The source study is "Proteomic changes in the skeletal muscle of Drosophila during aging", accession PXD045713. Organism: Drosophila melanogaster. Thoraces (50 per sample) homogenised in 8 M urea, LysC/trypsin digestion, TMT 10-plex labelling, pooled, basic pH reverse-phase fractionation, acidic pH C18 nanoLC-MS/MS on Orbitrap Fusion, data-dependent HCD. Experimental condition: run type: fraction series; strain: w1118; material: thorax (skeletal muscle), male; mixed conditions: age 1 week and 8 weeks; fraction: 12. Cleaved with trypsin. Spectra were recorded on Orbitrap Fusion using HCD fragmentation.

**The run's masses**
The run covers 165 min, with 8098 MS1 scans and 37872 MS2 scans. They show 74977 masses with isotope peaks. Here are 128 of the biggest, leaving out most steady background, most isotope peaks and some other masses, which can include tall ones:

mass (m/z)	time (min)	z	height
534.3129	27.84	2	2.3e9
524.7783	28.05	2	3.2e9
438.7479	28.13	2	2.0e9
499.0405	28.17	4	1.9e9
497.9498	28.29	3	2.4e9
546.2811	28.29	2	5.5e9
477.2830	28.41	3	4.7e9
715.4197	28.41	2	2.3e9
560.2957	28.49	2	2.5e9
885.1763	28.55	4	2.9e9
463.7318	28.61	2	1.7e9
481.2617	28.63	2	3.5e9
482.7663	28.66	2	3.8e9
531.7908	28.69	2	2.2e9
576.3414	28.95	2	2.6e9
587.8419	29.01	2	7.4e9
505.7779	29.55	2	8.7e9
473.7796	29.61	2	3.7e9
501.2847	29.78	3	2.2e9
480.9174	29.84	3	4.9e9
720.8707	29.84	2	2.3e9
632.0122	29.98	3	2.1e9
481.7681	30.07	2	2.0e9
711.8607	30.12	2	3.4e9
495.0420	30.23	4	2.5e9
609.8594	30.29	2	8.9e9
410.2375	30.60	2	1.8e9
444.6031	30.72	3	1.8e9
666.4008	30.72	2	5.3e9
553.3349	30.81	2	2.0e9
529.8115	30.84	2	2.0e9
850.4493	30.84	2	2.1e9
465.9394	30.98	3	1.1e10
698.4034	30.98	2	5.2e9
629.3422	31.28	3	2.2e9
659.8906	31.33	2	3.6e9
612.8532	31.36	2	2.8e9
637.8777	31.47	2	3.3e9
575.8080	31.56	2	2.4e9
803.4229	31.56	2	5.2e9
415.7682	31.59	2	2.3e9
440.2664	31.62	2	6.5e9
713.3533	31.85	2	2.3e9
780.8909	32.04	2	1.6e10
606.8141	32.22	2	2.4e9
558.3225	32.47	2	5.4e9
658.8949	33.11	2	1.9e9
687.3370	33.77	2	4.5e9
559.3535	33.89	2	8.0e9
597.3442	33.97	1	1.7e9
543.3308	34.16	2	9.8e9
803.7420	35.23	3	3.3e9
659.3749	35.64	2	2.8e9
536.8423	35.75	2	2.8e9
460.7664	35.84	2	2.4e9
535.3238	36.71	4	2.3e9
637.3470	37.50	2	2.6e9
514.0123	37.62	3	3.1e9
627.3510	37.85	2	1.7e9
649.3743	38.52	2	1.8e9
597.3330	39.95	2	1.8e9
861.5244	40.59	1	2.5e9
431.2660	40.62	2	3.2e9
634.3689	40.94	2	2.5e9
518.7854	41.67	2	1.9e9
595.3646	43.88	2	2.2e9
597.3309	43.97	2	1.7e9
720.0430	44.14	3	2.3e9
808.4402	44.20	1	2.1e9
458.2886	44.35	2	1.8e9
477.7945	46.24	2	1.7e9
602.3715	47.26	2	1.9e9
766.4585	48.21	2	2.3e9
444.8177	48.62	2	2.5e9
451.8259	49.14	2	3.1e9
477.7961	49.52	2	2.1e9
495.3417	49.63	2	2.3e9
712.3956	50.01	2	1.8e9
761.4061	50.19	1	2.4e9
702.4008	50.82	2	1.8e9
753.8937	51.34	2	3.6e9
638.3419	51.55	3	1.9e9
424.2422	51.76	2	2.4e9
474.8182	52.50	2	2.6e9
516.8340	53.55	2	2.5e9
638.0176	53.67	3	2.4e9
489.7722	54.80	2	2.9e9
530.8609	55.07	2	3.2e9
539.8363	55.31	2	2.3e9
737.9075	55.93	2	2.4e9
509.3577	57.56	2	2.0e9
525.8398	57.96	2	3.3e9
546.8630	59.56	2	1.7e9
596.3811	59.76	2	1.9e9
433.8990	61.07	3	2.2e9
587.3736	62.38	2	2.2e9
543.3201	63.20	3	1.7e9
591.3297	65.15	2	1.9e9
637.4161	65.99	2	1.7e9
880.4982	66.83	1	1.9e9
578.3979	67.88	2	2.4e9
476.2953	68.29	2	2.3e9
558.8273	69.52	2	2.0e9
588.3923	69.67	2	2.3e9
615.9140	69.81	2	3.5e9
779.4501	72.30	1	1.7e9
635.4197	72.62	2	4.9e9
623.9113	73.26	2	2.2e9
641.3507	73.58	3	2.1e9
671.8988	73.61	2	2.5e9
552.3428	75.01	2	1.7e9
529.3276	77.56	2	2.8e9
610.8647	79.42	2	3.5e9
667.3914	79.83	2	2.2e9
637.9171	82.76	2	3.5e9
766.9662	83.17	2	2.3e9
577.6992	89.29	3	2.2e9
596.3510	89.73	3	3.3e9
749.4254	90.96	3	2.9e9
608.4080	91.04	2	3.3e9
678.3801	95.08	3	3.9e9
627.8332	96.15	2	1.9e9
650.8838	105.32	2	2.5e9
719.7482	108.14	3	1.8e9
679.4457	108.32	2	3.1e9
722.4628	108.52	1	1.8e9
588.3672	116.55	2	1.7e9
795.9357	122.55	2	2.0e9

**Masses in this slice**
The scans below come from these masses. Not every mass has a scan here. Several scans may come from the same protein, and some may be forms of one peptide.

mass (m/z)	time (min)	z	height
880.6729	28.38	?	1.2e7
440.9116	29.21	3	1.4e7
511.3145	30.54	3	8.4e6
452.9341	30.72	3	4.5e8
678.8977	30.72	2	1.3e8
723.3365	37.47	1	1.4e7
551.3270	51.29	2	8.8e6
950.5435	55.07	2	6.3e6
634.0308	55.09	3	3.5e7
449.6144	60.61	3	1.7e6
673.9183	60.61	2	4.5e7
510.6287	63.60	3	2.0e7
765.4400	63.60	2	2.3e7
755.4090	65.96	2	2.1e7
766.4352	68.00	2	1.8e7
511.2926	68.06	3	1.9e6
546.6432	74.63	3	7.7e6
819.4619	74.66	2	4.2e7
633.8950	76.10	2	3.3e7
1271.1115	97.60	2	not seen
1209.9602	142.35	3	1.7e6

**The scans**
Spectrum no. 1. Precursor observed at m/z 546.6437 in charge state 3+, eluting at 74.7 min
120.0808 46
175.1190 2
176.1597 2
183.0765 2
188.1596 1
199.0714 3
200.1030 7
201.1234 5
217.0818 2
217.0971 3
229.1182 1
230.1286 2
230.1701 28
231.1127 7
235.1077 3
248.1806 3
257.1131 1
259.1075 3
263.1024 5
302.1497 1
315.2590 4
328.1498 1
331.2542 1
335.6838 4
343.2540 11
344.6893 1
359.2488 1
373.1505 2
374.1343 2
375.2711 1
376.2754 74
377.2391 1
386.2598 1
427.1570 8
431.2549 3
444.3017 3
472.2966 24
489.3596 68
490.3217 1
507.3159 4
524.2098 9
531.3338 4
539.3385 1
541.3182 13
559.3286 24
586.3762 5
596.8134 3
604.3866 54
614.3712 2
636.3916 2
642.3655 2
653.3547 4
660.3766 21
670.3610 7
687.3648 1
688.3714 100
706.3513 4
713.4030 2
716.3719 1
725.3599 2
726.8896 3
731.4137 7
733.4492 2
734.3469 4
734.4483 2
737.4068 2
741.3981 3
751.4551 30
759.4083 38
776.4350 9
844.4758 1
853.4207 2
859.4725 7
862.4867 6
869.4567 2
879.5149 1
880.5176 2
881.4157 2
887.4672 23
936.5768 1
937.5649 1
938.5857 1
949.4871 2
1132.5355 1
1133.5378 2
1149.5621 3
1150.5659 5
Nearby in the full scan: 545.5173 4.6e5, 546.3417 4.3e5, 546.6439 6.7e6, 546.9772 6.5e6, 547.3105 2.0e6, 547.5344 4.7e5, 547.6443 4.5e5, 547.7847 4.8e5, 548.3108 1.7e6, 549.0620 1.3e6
Matched peaks:
376.2754 y1 +K[TMT6plex]
489.3596 y2 +L
604.3866 y3 +D
751.4551 y4 +F
879.5149 y5 +Q
343.2540 b1 +[TMT6plex]-L
472.2966 b2 +E
559.3286 b3 +S
688.3714 b4 +E
759.4083 b5 +A
887.4672 b6 +Q
1149.5621 b8 +FD
359.2488 y1-NH3
586.3762 y3-H2O
733.4492 y4-H2O
862.4867 y5-NH3
431.2549 y5-H2O²⁺
541.3182 b3-H2O
670.3610 b4-H2O
741.3981 b5-H2O
869.4567 b6-H2O
1132.5355 b8-NH3
315.2590 a1
444.3017 a2
531.3338 a3
660.3766 a4
731.4137 a5
859.4725 a6
199.0714 internal ES-H2O
200.1030 internal AQ
201.1234 internal DL-CO
217.0818 internal ES
229.1182 internal DL
235.1077 internal FD-CO
263.1024 internal FD
120.0808 imm(F)
230.1701 whole tag
Putative peptide: [TMT6plex]-LESEAQFDLK[TMT6plex] (prob. 0.99)

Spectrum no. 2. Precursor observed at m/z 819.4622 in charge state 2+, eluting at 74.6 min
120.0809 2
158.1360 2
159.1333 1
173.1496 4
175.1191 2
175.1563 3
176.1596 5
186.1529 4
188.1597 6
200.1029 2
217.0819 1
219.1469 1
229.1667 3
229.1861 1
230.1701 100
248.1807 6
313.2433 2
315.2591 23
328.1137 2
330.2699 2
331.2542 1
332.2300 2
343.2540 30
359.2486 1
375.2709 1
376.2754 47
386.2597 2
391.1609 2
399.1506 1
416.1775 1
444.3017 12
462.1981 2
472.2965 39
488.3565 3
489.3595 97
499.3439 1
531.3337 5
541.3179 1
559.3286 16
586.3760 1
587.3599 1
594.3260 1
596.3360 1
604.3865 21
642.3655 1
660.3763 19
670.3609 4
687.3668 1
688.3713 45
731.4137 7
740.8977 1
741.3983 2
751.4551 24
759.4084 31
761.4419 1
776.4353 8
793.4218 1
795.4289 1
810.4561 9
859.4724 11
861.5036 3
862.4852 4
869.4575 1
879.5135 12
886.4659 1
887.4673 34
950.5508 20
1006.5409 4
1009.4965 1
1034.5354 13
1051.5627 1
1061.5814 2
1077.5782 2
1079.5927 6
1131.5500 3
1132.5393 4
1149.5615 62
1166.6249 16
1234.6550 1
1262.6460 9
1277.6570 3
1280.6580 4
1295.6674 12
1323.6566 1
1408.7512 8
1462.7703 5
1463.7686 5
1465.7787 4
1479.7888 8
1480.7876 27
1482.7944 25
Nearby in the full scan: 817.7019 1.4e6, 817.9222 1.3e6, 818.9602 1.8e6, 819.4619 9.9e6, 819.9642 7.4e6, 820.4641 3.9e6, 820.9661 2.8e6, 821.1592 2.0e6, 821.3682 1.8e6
Same neutral mass as scan 1, at another charge and at about the same time. Shared peaks include that scan's b5, b6, b8, y1, y2, y3, y4 and y5.
Matched peaks:
376.2754 y1 +K[TMT6plex]
489.3595 y2 +L
604.3865 y3 +D
751.4551 y4 +F
879.5135 y5 +Q
950.5508 y6 +A
1079.5927 y7 +E
1166.6249 y8 +S
1295.6674 y9 +E
343.2540 b1 +[TMT6plex]-L
472.2965 b2 +E
559.3286 b3 +S
688.3713 b4 +E
759.4084 b5 +A
887.4673 b6 +Q
1034.5354 b7 +F
1149.5615 b8 +D
1262.6460 b9 +L
359.2486 y1-NH3
586.3760 y3-H2O
587.3599 y3-NH3
861.5036 y5-H2O
862.4852 y5-NH3
1061.5814 y7-H2O
1277.6570 y9-H2O
541.3179 b3-H2O
670.3609 b4-H2O
741.3983 b5-H2O
869.4575 b6-H2O
1131.5500 b8-H2O
1132.5393 b8-NH3
315.2591 a1
444.3017 a2
531.3337 a3
660.3763 a4
731.4137 a5
859.4724 a6
1006.5409 a7
1234.6550 a9
810.4561 p-H2O²⁺
200.1029 internal AQ
217.0819 internal ES
391.1609 internal QFD
416.1775 internal SEAQ
462.1981 internal AQFD
120.0809 imm(F)
230.1701 whole tag
Putative peptide: [TMT6plex]-LESEAQFDLK[TMT6plex] (prob. 0.99)

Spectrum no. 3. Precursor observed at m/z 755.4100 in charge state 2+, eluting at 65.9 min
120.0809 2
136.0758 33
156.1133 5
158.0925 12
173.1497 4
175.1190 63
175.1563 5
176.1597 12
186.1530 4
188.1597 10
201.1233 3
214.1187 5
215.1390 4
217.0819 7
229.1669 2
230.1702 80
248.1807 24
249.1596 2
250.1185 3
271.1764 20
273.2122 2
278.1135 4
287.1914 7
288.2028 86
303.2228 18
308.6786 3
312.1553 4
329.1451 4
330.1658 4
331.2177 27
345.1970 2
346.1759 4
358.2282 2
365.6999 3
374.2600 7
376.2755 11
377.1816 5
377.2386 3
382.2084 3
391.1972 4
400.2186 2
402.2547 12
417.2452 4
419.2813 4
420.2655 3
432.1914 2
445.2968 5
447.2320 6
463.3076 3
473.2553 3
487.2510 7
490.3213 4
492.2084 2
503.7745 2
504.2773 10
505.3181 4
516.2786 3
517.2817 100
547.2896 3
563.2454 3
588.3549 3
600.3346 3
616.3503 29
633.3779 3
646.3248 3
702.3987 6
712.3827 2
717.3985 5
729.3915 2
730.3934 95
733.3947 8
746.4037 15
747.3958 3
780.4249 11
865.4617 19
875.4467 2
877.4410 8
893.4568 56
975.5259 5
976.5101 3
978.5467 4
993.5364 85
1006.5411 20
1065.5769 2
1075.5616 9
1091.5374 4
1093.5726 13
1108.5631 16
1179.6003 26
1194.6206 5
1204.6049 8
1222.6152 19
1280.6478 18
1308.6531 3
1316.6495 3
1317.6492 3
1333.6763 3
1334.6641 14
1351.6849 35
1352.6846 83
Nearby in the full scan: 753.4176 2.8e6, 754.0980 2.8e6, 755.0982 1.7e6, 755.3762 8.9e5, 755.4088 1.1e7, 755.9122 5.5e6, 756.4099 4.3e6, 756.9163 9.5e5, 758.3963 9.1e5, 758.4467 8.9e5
Matched peaks:
175.1190 y1 +R
288.2028 y2 +I
417.2452 y3 +E
504.2773 y4 +S
780.4249 y6 +YL
993.5364 y8 +VN
1108.5631 y9 +D
1179.6003 y10 +A
331.2177 b1 +[TMT6plex]-T
402.2547 b2 +A
517.2817 b3 +D
616.3503 b4 +V
730.3934 b5 +N
893.4568 b6 +Y
1006.5411 b7 +L
1093.5726 b8 +S
1222.6152 b9 +E
158.0925 y1-NH3
271.1764 y2-NH3
400.2186 y3-NH3
487.2510 y4-NH3
600.3346 y5-NH3
877.4410 y7-NH3
975.5259 y8-H2O
976.5101 y8-NH3
1091.5374 y9-NH3
712.3827 b5-H2O
875.4467 b6-H2O
1075.5616 b8-H2O
1204.6049 b9-H2O
303.2228 a1
374.2600 a2
588.3549 a4
702.3987 a5
865.4617 a6
978.5467 a7
1065.5769 a8
1194.6206 a9
746.4037 p-H2O²⁺
201.1233 internal LS
214.1187 internal VN
217.0819 internal SE
250.1185 internal NY-CO
278.1135 internal NY
312.1553 internal LSE-H2O
329.1451 internal DVN
330.1658 internal LSE
377.1816 internal VNY
391.1972 internal NYL
492.2084 internal DVNY
136.0758 imm(Y)
230.1702 whole tag
Putative peptide: [TMT6plex]-TADVNYLSEIR (prob. 0.99)

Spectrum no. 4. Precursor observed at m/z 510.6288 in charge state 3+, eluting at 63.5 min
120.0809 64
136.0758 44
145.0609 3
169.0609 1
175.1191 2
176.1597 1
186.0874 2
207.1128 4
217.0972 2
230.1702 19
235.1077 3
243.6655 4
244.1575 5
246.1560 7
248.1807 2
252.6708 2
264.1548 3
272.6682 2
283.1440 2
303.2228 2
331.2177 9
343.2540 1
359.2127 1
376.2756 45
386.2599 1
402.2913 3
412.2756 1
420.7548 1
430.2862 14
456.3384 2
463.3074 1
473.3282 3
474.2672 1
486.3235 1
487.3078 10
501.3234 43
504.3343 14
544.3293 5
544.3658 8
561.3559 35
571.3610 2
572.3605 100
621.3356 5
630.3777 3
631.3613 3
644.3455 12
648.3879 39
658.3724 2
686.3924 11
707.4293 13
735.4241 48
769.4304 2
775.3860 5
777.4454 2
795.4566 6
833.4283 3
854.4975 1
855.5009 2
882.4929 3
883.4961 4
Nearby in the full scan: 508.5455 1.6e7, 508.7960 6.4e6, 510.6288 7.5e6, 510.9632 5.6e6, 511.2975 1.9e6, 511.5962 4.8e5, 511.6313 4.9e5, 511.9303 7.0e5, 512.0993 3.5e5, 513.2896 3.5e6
Matched peaks:
376.2756 y1 +K[TMT6plex]
504.3343 y2 +Q
252.6708 y2²⁺
561.3559 y3 +G
648.3879 y4 +S
795.4566 y5 +F
331.2177 b1 +[TMT6plex]-T
430.2862 b2 +V
501.3234 b3 +A
572.3605 b4 +A
735.4241 b5 +Y
882.4929 b6 +F
486.3235 y2-H2O
487.3078 y2-NH3
244.1575 y2-NH3²⁺
544.3293 y3-NH3
272.6682 y3-NH3²⁺
630.3777 y4-H2O
631.3613 y4-NH3
777.4454 y5-H2O
412.2756 b2-H2O
303.2228 a1
402.2913 a2
473.3282 a3
544.3658 a4
707.4293 a5
854.4975 a6
145.0609 internal SG
186.0874 internal GQ
207.1128 internal AY-CO
235.1077 internal AY
120.0809 imm(F)
136.0758 imm(Y)
230.1702 whole tag
Putative peptide: [TMT6plex]-TVAAYFSGQK[TMT6plex] (prob. 0.99)

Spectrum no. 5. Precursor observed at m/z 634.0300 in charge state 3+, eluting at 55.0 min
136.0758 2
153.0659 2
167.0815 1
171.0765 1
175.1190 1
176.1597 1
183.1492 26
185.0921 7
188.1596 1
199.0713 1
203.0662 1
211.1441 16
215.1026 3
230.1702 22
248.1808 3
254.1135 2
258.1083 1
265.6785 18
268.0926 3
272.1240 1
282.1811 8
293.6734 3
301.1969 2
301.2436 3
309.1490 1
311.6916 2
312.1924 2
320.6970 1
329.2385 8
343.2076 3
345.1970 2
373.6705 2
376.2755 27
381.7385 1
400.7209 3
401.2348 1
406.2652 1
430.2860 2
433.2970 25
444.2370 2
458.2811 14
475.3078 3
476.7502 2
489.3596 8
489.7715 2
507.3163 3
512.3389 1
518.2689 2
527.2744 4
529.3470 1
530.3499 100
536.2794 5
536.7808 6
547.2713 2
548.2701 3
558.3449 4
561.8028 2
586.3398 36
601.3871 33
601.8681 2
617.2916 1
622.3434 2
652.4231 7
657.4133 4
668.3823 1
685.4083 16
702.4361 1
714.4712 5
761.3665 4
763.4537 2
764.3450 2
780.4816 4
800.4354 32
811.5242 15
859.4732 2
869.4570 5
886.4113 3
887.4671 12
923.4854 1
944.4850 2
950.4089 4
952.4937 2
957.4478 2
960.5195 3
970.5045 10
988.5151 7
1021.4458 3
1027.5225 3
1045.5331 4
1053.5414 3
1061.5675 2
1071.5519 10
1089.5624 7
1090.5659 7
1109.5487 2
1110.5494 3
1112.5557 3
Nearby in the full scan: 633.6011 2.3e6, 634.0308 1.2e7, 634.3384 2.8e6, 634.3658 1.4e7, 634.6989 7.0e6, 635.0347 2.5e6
Matched peaks:
376.2755 y1 +K[TMT6plex]
433.2970 y2 +G
530.3499 y3 +P
265.6785 y3²⁺
601.3871 y4 +A
301.1969 y4²⁺
714.4712 y5 +I
811.5242 y6 +P
406.2652 y6²⁺
507.3163 y8²⁺ +TT
329.2385 b1 +[TMT6plex]-V
458.2811 b2 +E
586.3398 b3 +Q
685.4083 b4 +V
800.4354 b5 +D
887.4671 b6 +S
988.5151 b7 +T
1089.5624 b8 +T
512.3389 y3-H2O
668.3823 b4-NH3
869.4570 b6-H2O
970.5045 b7-H2O
1071.5519 b8-H2O
301.2436 a1
430.2860 a2
558.3449 a3
657.4133 a4
859.4732 a6
960.5195 a7
1061.5675 a8
183.1492 internal PI-CO
203.0662 internal DS
211.1441 internal PI
215.1026 internal VD
258.1083 internal EQ
282.1811 internal PIA
312.1924 internal TPI
230.1702 whole tag
1090.5659 b8 isotope
Putative peptide: [TMT6plex]-VEQVDSTTPIAPGK[TMT6plex] (prob. 0.99)

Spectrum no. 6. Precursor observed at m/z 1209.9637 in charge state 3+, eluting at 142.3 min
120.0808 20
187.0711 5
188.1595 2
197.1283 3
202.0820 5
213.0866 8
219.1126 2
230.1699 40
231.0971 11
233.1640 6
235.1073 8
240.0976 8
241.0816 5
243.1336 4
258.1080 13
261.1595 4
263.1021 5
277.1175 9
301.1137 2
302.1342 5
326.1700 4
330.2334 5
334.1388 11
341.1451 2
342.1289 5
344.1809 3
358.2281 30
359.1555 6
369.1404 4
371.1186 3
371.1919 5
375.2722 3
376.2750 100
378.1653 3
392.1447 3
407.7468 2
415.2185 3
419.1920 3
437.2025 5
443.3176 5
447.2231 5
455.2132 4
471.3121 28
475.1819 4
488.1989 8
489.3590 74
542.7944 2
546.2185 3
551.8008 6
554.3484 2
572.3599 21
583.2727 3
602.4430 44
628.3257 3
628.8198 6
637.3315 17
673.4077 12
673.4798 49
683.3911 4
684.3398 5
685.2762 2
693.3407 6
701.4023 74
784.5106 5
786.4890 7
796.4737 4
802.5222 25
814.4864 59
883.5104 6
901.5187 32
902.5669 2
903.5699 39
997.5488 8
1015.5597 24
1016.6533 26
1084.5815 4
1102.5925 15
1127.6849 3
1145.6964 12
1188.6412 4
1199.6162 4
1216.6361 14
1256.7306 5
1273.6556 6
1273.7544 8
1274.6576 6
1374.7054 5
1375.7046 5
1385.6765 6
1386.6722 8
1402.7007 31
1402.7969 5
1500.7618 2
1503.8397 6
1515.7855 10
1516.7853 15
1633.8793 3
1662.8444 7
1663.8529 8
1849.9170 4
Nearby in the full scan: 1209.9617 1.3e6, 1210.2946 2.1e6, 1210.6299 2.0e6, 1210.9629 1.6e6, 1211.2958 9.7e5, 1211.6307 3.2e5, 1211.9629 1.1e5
Matched peaks:
376.2750 y1 +K[TMT6plex]
489.3590 y2 +L
602.4430 y3 +L
673.4798 y4 +A
802.5222 y5 +E
903.5699 y6 +T
1016.6533 y7 +L
1145.6964 y8 +E
1273.7544 y9 +Q
1402.7969 y10 +E
1503.8397 y11 +T
358.2281 b1 +[TMT6plex]-Q
471.3121 b2 +I
572.3599 b3 +T
701.4023 b4 +E
814.4864 b5 +L
901.5187 b6 +S
1015.5597 b7 +N
1102.5925 b8 +S
1216.6361 b9 +N
1273.6556 b10 +G
1402.7007 b11 +E
1515.7855 b12 +L
1662.8444 b13 +F
784.5106 y5-H2O
1127.6849 y8-H2O
1256.7306 y9-NH3
554.3484 b3-H2O
683.3911 b4-H2O
796.4737 b5-H2O
883.5104 b6-H2O
997.5488 b7-H2O
1084.5815 b8-H2O
1199.6162 b9-NH3
1385.6765 b11-NH3
330.2334 a1
443.3176 a2
673.4077 a4
786.4890 a5
1188.6412 a9
1374.7054 a11
187.0711 internal GE
202.0820 internal SN
213.0866 internal TE-H2O
219.1126 internal FA
231.0971 internal TE
233.1640 internal LF-CO
235.1073 internal DF-CO
240.0976 internal EQ-H2O
243.1336 internal EL
258.1080 internal EQ
261.1595 internal LF
263.1021 internal DF
277.1175 internal FE
301.1137 internal NGE
302.1342 internal TEA
326.1700 internal ITE-H2O
334.1388 internal FAD
341.1451 internal TEQ-H2O
344.1809 internal ITE
359.1555 internal TEQ
371.1919 internal QEL
378.1653 internal FET
392.1447 internal DFE
415.2185 internal LTEA
447.2231 internal GELF
488.1989 internal ETEQ
120.0808 imm(F)
230.1699 whole tag
1274.6576 b10 isotope
1375.7046 a11 isotope
1386.6722 b11-NH3 isotope
1516.7853 b12 isotope
1663.8529 b13 isotope
Putative peptide: [TMT6plex]-QITELSNSNGELFADFETEQELTEALLK[TMT6plex] (prob. 0.99)

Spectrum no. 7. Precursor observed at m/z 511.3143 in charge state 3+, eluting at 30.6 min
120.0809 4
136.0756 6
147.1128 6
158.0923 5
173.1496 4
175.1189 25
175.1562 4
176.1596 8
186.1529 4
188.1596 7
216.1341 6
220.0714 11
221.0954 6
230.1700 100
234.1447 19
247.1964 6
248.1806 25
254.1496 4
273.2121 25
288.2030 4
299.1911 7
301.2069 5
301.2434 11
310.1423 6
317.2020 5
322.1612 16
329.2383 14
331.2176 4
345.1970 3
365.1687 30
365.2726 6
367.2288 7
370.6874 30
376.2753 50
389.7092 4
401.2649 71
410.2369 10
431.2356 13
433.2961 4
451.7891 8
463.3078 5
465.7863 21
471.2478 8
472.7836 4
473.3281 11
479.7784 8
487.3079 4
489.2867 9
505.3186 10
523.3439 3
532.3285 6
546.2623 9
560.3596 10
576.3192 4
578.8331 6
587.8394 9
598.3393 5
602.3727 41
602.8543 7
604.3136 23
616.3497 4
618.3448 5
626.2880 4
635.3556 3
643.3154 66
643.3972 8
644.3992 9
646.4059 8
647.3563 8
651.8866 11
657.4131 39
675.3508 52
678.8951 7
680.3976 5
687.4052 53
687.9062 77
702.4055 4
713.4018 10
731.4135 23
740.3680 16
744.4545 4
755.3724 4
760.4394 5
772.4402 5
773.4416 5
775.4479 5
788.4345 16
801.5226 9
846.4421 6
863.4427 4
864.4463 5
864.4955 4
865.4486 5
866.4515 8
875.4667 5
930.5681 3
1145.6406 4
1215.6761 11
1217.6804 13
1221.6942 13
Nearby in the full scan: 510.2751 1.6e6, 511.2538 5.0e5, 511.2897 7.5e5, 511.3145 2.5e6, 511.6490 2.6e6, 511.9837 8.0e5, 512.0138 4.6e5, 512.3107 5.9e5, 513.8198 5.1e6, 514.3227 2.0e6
Matched peaks:
376.2753 y1 +K[TMT6plex]
505.3186 y2 +E
602.3727 y3 +P
731.4135 y4 +E
846.4421 y5 +D
329.2383 b1 +[TMT6plex]-V
801.5226 b3 +K[TMT6plex]D
401.2649 b3²⁺
930.5681 b4 +E
465.7863 b4²⁺
578.8331 b6²⁺ +PE
487.3079 y2-H2O
713.4018 y4-H2O
301.2434 a1
230.1700 whole tag
Putative peptide: [TMT6plex]-VK[TMT6plex]DEPEK[TMT6plex] (prob. 0.99)

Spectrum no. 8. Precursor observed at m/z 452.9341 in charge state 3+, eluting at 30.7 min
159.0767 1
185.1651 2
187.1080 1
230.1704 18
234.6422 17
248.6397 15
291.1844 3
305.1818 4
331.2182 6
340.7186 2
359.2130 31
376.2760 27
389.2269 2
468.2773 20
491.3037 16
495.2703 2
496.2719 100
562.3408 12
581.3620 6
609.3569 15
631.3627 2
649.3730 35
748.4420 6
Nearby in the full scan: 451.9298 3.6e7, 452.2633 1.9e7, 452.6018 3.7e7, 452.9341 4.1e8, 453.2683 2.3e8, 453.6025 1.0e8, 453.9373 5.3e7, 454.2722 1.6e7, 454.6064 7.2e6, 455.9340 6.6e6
Matched peaks:
376.2760 y1 +K[TMT6plex]
491.3037 y2 +D
562.3408 y3 +A
649.3730 y4 +S
748.4420 y5 +V
359.2130 b1 +[TMT6plex]-E
496.2719 b2 +H
248.6397 b2²⁺
609.3569 b3 +L
305.1818 b3²⁺
631.3627 y4-H2O
389.2269 b5-H2O²⁺
331.2182 a1
468.2773 a2
581.3620 a3
159.0767 internal SA
187.1080 internal VS
230.1704 whole tag
Putative peptide: [TMT6plex]-EHLVSADK[TMT6plex] (prob. 0.99)

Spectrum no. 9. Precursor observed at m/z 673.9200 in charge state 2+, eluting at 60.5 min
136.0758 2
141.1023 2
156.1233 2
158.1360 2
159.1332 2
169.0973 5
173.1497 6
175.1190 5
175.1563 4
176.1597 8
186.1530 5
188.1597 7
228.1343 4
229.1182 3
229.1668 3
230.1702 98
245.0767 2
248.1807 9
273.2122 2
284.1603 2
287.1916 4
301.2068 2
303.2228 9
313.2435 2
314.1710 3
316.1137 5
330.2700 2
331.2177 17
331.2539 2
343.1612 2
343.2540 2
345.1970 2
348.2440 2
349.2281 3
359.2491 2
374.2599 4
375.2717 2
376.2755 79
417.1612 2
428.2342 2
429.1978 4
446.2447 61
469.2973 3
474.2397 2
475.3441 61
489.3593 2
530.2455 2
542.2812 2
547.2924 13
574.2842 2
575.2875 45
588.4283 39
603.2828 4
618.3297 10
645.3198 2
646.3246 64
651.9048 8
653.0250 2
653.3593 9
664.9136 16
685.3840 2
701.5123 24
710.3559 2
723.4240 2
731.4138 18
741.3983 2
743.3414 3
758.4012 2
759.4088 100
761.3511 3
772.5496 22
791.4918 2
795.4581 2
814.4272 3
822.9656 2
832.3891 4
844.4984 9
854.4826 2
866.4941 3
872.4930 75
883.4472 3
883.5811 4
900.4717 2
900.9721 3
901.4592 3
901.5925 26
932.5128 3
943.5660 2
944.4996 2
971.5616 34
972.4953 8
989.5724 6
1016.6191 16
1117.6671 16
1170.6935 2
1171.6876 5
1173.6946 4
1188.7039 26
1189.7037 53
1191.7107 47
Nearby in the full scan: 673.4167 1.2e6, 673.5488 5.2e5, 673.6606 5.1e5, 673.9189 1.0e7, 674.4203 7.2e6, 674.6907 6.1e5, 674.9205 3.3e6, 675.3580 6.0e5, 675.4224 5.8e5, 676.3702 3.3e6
Matched peaks:
376.2755 y1 +K[TMT6plex]
475.3441 y2 +V
588.4283 y3 +I
701.5123 y4 +L
772.5496 y5 +A
901.5925 y6 +E
1016.6191 y7 +D
331.2177 b1 +[TMT6plex]-T
446.2447 b2 +D
575.2875 b3 +E
646.3246 b4 +A
759.4088 b5 +L
872.4930 b6 +I
971.5616 b7 +V
359.2491 y1-NH3
883.5811 y6-H2O
428.2342 b2-H2O
741.3983 b5-H2O
854.4826 b6-H2O
303.2228 a1
547.2924 a3
618.3297 a4
731.4138 a5
844.4984 a6
943.5660 a7
664.9136 p-H2O²⁺
245.0767 internal DE
314.1710 internal EAL
316.1137 internal DEA
429.1978 internal DEAL
230.1702 whole tag
Putative peptide: [TMT6plex]-TDEALIVK[TMT6plex] (prob. 0.99)

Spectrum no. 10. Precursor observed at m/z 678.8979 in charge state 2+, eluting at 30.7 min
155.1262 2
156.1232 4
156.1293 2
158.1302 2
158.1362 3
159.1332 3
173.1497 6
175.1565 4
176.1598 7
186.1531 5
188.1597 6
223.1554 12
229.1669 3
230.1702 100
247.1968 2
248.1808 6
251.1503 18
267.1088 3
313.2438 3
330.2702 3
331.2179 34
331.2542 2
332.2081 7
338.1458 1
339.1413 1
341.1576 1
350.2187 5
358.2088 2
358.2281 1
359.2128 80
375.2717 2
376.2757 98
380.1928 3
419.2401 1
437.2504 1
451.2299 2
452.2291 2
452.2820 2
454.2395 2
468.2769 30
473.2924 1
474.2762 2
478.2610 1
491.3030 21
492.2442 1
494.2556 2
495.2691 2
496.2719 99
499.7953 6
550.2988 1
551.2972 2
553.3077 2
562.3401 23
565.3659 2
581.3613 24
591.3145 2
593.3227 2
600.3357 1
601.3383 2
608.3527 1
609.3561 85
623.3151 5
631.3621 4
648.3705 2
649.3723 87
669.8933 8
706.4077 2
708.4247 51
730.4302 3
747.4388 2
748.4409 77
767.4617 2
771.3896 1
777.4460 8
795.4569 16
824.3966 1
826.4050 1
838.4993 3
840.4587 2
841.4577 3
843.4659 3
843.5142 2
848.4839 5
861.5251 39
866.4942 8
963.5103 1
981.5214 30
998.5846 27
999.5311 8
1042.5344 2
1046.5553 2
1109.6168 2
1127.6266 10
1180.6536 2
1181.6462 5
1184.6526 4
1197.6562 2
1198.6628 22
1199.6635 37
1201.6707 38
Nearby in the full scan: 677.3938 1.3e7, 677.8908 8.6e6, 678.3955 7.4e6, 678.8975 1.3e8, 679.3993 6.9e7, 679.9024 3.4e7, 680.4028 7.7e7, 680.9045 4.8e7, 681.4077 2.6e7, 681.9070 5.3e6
Same neutral mass as scan 8, in a different charge state and at about the same time. Recurring here: that scan's b1, b2, b3, y1, y2, y3, y4 and y5.
Matched peaks:
376.2757 y1 +K[TMT6plex]
491.3030 y2 +D
562.3401 y3 +A
649.3723 y4 +S
748.4409 y5 +V
861.5251 y6 +L
998.5846 y7 +H
499.7953 y7²⁺
359.2128 b1 +[TMT6plex]-E
496.2719 b2 +H
609.3561 b3 +L
708.4247 b4 +V
795.4569 b5 +S
866.4942 b6 +A
981.5214 b7 +D
473.2924 y2-H2O
474.2762 y2-NH3
631.3621 y4-H2O
730.4302 y5-H2O
843.5142 y6-H2O
478.2610 b2-H2O
777.4460 b5-H2O
848.4839 b6-H2O
963.5103 b7-H2O
331.2179 a1
468.2769 a2
581.3613 a3
767.4617 a5
838.4993 a6
669.8933 p-H2O²⁺
223.1554 internal HL-CO
251.1503 internal HL
350.2187 internal HLV
437.2504 internal HLVS
230.1702 whole tag
Putative peptide: [TMT6plex]-EHLVSADK[TMT6plex] (prob. 0.99)

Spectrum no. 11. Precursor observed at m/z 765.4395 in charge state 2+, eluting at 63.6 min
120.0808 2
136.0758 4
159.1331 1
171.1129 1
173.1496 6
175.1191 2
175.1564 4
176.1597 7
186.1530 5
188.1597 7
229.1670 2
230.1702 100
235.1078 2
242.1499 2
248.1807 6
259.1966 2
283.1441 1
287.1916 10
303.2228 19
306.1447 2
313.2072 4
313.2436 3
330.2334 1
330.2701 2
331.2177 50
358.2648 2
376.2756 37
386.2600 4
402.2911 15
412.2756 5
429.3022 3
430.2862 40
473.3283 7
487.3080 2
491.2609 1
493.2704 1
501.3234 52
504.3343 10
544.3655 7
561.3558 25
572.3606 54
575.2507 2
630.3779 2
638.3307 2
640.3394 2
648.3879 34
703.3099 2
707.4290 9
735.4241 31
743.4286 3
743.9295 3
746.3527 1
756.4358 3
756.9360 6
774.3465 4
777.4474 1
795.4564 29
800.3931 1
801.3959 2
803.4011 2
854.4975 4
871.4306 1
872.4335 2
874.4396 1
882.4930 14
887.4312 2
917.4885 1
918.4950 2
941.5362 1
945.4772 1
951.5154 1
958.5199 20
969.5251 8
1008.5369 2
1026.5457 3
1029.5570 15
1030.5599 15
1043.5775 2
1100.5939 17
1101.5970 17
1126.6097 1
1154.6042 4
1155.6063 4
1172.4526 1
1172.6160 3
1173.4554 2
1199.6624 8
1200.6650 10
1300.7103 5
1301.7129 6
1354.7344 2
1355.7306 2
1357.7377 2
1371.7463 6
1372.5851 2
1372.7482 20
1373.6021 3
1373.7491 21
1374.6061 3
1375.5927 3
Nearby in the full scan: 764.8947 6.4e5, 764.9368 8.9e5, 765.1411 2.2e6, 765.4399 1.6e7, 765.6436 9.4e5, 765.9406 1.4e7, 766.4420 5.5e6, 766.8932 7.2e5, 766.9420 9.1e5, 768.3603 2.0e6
The same neutral mass as scan 4, in a different charge state and at about the same time. The peaks in common include scan 4's b4, b5, b6, y1, y2, y3, y4 and y5.
Matched peaks:
376.2756 y1 +K[TMT6plex]
504.3343 y2 +Q
561.3558 y3 +G
648.3879 y4 +S
795.4564 y5 +F
958.5199 y6 +Y
1029.5570 y7 +A
1100.5939 y8 +A
1199.6624 y9 +V
331.2177 b1 +[TMT6plex]-T
430.2862 b2 +V
501.3234 b3 +A
572.3606 b4 +A
735.4241 b5 +Y
882.4930 b6 +F
969.5251 b7 +S
1026.5457 b8 +G
1154.6042 b9 +Q
358.2648 y1-H2O
487.3080 y2-NH3
630.3779 y4-H2O
777.4474 y5-H2O
412.2756 b2-H2O
951.5154 b7-H2O
1008.5369 b8-H2O
303.2228 a1
402.2911 a2
473.3283 a3
544.3655 a4
707.4290 a5
854.4975 a6
1126.6097 a9
756.4358 p-H2O²⁺
171.1129 internal VA
235.1078 internal AY
242.1499 internal VAA
306.1447 internal AAY
120.0808 imm(F)
136.0758 imm(Y)
230.1702 whole tag
1030.5599 y7 isotope
1101.5970 y8 isotope
1155.6063 b9 isotope
1200.6650 y9 isotope
Putative peptide: [TMT6plex]-TVAAYFSGQK[TMT6plex] (prob. 0.99)

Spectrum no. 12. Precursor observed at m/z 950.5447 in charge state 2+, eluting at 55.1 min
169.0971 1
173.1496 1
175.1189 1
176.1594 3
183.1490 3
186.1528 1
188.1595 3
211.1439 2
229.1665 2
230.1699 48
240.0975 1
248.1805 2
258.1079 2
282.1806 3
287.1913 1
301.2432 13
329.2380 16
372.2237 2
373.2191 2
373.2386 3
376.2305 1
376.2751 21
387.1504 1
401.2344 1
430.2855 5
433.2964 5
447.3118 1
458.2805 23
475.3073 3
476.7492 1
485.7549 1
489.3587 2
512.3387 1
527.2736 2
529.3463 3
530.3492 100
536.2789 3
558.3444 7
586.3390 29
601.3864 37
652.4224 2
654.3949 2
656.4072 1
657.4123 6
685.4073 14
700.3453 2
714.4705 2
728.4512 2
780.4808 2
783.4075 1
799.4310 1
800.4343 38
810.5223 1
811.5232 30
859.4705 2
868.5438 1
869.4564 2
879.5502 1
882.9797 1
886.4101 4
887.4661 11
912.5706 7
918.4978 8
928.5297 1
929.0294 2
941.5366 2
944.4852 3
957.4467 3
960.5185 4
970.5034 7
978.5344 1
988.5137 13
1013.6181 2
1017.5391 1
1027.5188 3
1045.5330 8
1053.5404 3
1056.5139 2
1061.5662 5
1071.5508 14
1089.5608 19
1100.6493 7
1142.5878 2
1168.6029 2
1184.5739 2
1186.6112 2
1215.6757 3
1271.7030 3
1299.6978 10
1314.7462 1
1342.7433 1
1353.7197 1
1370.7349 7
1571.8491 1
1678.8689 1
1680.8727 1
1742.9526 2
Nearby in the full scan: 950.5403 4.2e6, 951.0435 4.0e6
Same neutral mass as scan 5, in a different charge state and at about the same time. Recurring here: that scan's b7, b8, y1, y2, y3, y4, y5 and y6.
Matched peaks:
376.2751 y1 +K[TMT6plex]
433.2964 y2 +G
530.3492 y3 +P
601.3864 y4 +A
714.4705 y5 +I
811.5232 y6 +P
912.5706 y7 +T
1013.6181 y8 +T
1100.6493 y9 +S
1215.6757 y10 +D
1314.7462 y11 +V
1571.8491 y13 +EQ
329.2380 b1 +[TMT6plex]-V
458.2805 b2 +E
586.3390 b3 +Q
685.4073 b4 +V
800.4343 b5 +D
887.4661 b6 +S
988.5137 b7 +T
1089.5608 b8 +T
1186.6112 b9 +P
1299.6978 b10 +I
1370.7349 b11 +A
512.3387 y3-H2O
783.4075 b5-NH3
869.4564 b6-H2O
970.5034 b7-H2O
1071.5508 b8-H2O
1168.6029 b9-H2O
1353.7197 b11-NH3
301.2432 a1
430.2855 a2
558.3444 a3
657.4123 a4
859.4705 a6
960.5185 a7
1061.5662 a8
1271.7030 a10
1342.7433 a11
941.5366 p-H2O²⁺
169.0971 internal AP
183.1490 internal PI-CO
211.1439 internal PI
240.0975 internal EQ-H2O
258.1079 internal EQ
282.1806 internal PIA
230.1699 whole tag
Putative peptide: [TMT6plex]-VEQVDSTTPIAPGK[TMT6plex] (prob. 0.99)

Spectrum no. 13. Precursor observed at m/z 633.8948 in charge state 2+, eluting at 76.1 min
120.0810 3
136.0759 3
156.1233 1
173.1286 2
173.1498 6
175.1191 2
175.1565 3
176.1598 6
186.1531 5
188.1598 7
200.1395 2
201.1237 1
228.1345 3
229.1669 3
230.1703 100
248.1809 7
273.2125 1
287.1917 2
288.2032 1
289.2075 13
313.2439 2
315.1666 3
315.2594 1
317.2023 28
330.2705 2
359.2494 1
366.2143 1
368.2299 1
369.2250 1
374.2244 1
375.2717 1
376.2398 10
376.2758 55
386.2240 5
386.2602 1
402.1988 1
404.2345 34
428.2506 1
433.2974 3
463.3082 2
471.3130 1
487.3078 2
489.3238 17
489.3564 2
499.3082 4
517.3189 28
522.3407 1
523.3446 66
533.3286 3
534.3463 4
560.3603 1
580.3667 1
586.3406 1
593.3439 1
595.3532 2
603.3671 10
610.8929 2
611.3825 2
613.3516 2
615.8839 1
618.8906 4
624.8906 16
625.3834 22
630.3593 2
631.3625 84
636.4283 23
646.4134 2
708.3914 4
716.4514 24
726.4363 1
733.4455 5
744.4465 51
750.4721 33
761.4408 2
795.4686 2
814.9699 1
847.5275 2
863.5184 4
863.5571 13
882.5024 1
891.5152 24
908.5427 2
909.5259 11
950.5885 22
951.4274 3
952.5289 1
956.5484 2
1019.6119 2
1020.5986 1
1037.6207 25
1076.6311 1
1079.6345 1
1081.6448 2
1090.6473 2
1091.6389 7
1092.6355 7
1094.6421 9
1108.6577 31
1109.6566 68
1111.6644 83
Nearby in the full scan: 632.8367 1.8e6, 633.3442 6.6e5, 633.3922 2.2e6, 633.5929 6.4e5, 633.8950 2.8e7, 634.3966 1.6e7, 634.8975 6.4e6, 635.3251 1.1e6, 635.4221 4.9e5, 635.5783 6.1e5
Matched peaks:
376.2758 y1 +K[TMT6plex]
523.3446 y2 +F
636.4283 y3 +I
750.4721 y4 +N
863.5571 y5 +L
950.5885 y6 +S
317.2023 b1 +[TMT6plex]-S
404.2345 b2 +S
517.3189 b3 +L
631.3625 b4 +N
744.4465 b5 +I
891.5152 b6 +F
359.2494 y1-NH3
733.4455 y4-NH3
386.2240 b2-H2O
499.3082 b3-H2O
613.3516 b4-H2O
726.4363 b5-H2O
289.2075 a1
376.2398 a2
489.3238 a3
603.3671 a4
716.4514 a5
863.5184 a6
624.8906 p-H2O²⁺
625.3834 p-NH3²⁺
173.1286 internal SL-CO
200.1395 internal LN-CO
201.1237 internal SL
228.1345 internal LN
315.1666 internal SLN
428.2506 internal SLNI
120.0810 imm(F)
230.1703 whole tag
Putative peptide: [TMT6plex]-SSLNIFK[TMT6plex] (prob. 0.99)

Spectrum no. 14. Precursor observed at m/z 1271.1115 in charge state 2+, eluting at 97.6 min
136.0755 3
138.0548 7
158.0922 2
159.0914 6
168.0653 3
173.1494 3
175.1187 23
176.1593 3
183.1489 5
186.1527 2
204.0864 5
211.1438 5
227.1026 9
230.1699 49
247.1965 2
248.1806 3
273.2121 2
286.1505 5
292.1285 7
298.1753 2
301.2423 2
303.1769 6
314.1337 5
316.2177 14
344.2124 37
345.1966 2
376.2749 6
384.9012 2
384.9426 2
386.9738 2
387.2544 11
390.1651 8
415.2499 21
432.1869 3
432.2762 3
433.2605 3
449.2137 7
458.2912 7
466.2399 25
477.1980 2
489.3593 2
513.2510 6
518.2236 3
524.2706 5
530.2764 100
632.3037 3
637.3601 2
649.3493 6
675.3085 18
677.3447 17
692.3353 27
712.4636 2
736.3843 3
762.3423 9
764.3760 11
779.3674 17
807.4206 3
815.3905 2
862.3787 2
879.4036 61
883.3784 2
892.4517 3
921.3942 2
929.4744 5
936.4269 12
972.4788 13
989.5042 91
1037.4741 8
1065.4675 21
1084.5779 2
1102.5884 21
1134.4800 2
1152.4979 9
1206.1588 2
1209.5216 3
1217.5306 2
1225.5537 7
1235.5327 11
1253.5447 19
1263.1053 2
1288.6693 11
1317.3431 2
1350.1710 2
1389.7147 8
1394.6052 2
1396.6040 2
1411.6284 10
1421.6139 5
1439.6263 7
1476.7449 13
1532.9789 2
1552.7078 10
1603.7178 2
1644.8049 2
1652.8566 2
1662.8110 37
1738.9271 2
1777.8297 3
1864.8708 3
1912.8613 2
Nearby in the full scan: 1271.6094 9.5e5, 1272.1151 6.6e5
Matched peaks:
175.1187 y1 +R
303.1769 y2 +Q
466.2399 y3 +Y
692.3353 y5 +PE
779.3674 y6 +S
892.4517 y7 +L
989.5042 y8 +P
1102.5884 y9 +L
1288.6693 y10 +W
1389.7147 y11 +T
1476.7449 y12 +S
1662.8110 y14 +GE
1777.8297 y15 +D
1864.8708 y16 +S
344.2124 b1 +[TMT6plex]-N
415.2499 b2 +A
530.2764 b3 +D
677.3447 b4 +F
764.3760 b5 +S
879.4036 b6 +D
936.4269 b7 +G
1065.4675 b8 +E
1152.4979 b9 +S
1253.5447 b10 +T
1439.6263 b11 +W
1552.7078 b12 +L
158.0922 y1-NH3
286.1505 y2-NH3
449.2137 y3-NH3
675.3085 y5-NH3
762.3423 y6-NH3
972.4788 y8-NH3
1084.5779 y9-H2O
1644.8049 y14-H2O
513.2510 b3-NH3
862.3787 b6-NH3
1134.4800 b9-H2O
1235.5327 b10-H2O
1421.6139 b11-H2O
316.2177 a1
387.2544 a2
649.3493 a4
736.3843 a5
1037.4741 a8
1225.5537 a10
1411.6284 a11
183.1489 internal LP-CO
211.1438 internal LP
227.1026 internal PE
292.1285 internal YQ
298.1753 internal PLS
314.1337 internal SPE
390.1651 internal PEY
477.1980 internal SPEY
518.2236 internal PEYQ
524.2706 internal PLSPE
136.0755 imm(Y)
159.0914 imm(W)
230.1699 whole tag
Putative peptide: [TMT6plex]-NADFSDGESTWLPLSPEYQR (prob. 0.99)

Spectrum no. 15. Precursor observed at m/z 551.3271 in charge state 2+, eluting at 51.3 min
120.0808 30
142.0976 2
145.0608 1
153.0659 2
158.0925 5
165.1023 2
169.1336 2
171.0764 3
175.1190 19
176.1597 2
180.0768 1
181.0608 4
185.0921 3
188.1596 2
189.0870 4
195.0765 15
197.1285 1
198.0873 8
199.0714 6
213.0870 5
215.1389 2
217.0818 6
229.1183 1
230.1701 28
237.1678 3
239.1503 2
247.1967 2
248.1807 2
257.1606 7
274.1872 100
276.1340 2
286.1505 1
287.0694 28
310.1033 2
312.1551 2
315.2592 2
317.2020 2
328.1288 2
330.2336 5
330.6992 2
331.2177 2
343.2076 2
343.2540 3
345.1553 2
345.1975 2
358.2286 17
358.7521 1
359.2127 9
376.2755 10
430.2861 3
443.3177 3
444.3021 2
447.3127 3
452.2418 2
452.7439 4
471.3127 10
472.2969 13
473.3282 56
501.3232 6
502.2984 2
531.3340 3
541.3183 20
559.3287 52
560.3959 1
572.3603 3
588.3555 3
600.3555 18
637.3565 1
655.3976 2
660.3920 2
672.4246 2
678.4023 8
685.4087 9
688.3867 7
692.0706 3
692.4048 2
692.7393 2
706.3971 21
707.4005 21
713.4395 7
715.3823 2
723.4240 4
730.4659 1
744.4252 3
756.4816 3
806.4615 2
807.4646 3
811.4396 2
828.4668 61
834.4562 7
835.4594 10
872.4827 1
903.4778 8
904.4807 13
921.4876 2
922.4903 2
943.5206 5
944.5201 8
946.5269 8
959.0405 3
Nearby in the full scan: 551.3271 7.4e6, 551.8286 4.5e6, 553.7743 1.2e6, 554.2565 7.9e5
Matched peaks:
175.1190 y1 +R
274.1872 y2 +V
502.2984 y4 +LD
744.4252 y6 +IE
358.2286 b1 +[TMT6plex]-Q
471.3127 b2 +I
600.3555 b3 +E
713.4395 b4 +L
828.4668 b5 +D
158.0925 y1-NH3
257.1606 y2-NH3
811.4396 b5-NH3
330.2336 a1
443.3177 a2
572.3603 a3
230.1701 whole tag
Putative peptide: [TMT6plex]-QIELDVR (prob. 0.95)

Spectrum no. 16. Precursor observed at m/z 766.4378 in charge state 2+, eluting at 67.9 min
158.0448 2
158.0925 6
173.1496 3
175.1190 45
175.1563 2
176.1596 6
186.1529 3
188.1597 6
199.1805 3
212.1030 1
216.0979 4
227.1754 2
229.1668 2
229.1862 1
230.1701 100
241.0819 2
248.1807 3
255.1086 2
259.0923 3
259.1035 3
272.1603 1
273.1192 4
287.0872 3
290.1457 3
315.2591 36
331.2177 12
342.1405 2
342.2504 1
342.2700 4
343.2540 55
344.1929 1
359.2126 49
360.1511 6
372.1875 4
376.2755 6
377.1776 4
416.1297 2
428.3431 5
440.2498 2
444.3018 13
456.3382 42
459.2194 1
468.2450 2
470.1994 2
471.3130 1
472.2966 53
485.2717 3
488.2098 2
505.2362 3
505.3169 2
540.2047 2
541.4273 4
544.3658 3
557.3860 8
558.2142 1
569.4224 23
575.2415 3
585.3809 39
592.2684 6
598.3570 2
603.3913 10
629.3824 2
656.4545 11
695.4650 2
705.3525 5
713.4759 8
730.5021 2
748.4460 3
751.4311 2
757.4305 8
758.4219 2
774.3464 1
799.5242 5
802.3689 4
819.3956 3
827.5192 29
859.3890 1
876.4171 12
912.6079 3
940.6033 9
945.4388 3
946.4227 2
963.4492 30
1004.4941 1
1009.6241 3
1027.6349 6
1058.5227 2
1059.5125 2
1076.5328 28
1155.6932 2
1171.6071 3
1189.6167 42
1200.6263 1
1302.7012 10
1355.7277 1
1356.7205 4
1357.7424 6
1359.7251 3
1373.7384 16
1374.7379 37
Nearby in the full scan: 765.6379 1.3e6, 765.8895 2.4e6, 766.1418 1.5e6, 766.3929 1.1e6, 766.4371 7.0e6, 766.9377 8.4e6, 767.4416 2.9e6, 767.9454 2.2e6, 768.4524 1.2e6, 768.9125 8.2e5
Matched peaks:
175.1190 y1 +R
290.1457 y2 +D
377.1776 y3 +S
505.2362 y4 +Q
592.2684 y5 +S
705.3525 y6 +L
819.3956 y7 +N
876.4171 y8 +G
963.4492 y9 +S
1076.5328 y10 +L
1189.6167 y11 +L
343.2540 b1 +[TMT6plex]-I
456.3382 b2 +L
569.4224 b3 +L
656.4545 b4 +S
713.4759 b5 +G
827.5192 b6 +N
940.6033 b7 +L
1027.6349 b8 +S
1155.6932 b9 +Q
1357.7424 b11 +SD
158.0925 y1-NH3
273.1192 y2-NH3
360.1511 y3-NH3
488.2098 y4-NH3
575.2415 y5-NH3
802.3689 y7-NH3
859.3890 y8-NH3
945.4388 y9-H2O
946.4227 y9-NH3
1058.5227 y10-H2O
1059.5125 y10-NH3
1171.6071 y11-H2O
695.4650 b5-H2O
1009.6241 b8-H2O
315.2591 a1
428.3431 a2
541.4273 a3
799.5242 a6
912.6079 a7
757.4305 p-H2O²⁺
199.1805 internal LL-CO
216.0979 internal SQ
227.1754 internal LL
259.1035 internal SGN
372.1875 internal LSGN
230.1701 whole tag
Putative peptide: [TMT6plex]-ILLSGNLSQSDR (prob. 0.99)

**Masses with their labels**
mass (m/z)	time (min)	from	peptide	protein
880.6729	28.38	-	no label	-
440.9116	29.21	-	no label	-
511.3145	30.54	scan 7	[TMT6plex]-VK[TMT6plex]DEPEK[TMT6plex]	Uncharacterized protein, isoform T (M9PDW8)
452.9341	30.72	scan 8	[TMT6plex]-EHLVSADK[TMT6plex]	LanB2
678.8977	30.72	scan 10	[TMT6plex]-EHLVSADK[TMT6plex]	LanB2
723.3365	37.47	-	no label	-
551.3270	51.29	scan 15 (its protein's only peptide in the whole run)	[TMT6plex]-QIELDVR	Cpsf100 (rests on one peptide)
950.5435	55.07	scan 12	[TMT6plex]-VEQVDSTTPIAPGK[TMT6plex]	Uncharacterized protein, isoform T (M9PDW8)
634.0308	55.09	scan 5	[TMT6plex]-VEQVDSTTPIAPGK[TMT6plex]	Uncharacterized protein, isoform T (M9PDW8)
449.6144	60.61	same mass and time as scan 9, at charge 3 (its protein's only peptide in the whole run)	[TMT6plex]-TDEALIVK[TMT6plex]	RE60063p (Q9W5H8) (rests on one peptide)
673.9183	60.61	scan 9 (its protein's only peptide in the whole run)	[TMT6plex]-TDEALIVK[TMT6plex]	RE60063p (Q9W5H8) (rests on one peptide)
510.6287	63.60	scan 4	[TMT6plex]-TVAAYFSGQK[TMT6plex]	Uncharacterized protein, isoform T (M9PDW8)
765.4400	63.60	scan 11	[TMT6plex]-TVAAYFSGQK[TMT6plex]	Uncharacterized protein, isoform T (M9PDW8)
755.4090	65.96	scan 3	[TMT6plex]-TADVNYLSEIR	Ect3
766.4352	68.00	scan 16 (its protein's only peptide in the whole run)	[TMT6plex]-ILLSGNLSQSDR	CLIP domain-containing serine protease (Q8SX54) (rests on one peptide)
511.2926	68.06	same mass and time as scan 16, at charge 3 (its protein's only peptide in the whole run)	[TMT6plex]-ILLSGNLSQSDR	CLIP domain-containing serine protease (Q8SX54) (rests on one peptide)
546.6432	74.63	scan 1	[TMT6plex]-LESEAQFDLK[TMT6plex]	LanB2
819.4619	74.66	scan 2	[TMT6plex]-LESEAQFDLK[TMT6plex]	LanB2
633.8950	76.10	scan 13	[TMT6plex]-SSLNIFK[TMT6plex]	Mal-A2
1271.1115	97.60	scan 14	[TMT6plex]-NADFSDGESTWLPLSPEYQR	Mal-A2
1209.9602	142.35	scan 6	[TMT6plex]-QITELSNSNGELFADFETEQELTEALLK[TMT6plex]	LanB2

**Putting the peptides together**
- Scans 1, 2, 6, 8 and 10: 3 peptides of Laminin subunit gamma-1 (LanB2, P15215). These scans cover residues 1134-1141, 1217-1226 and 1329-1356 of its 1639 residues.
- Scans 4, 5, 7, 11 and 12: 3 peptides of Uncharacterized protein, isoform T (CG3950, M9PDW8). These scans cover residues 2210-2216, 2693-2706 and 4863-4872 of its 5182 residues.
- Scans 13 and 14: 2 peptides of Maltase A2 (Mal-A2, P07191). These scans cover residues 430-449 and 461-467 of its 567 residues.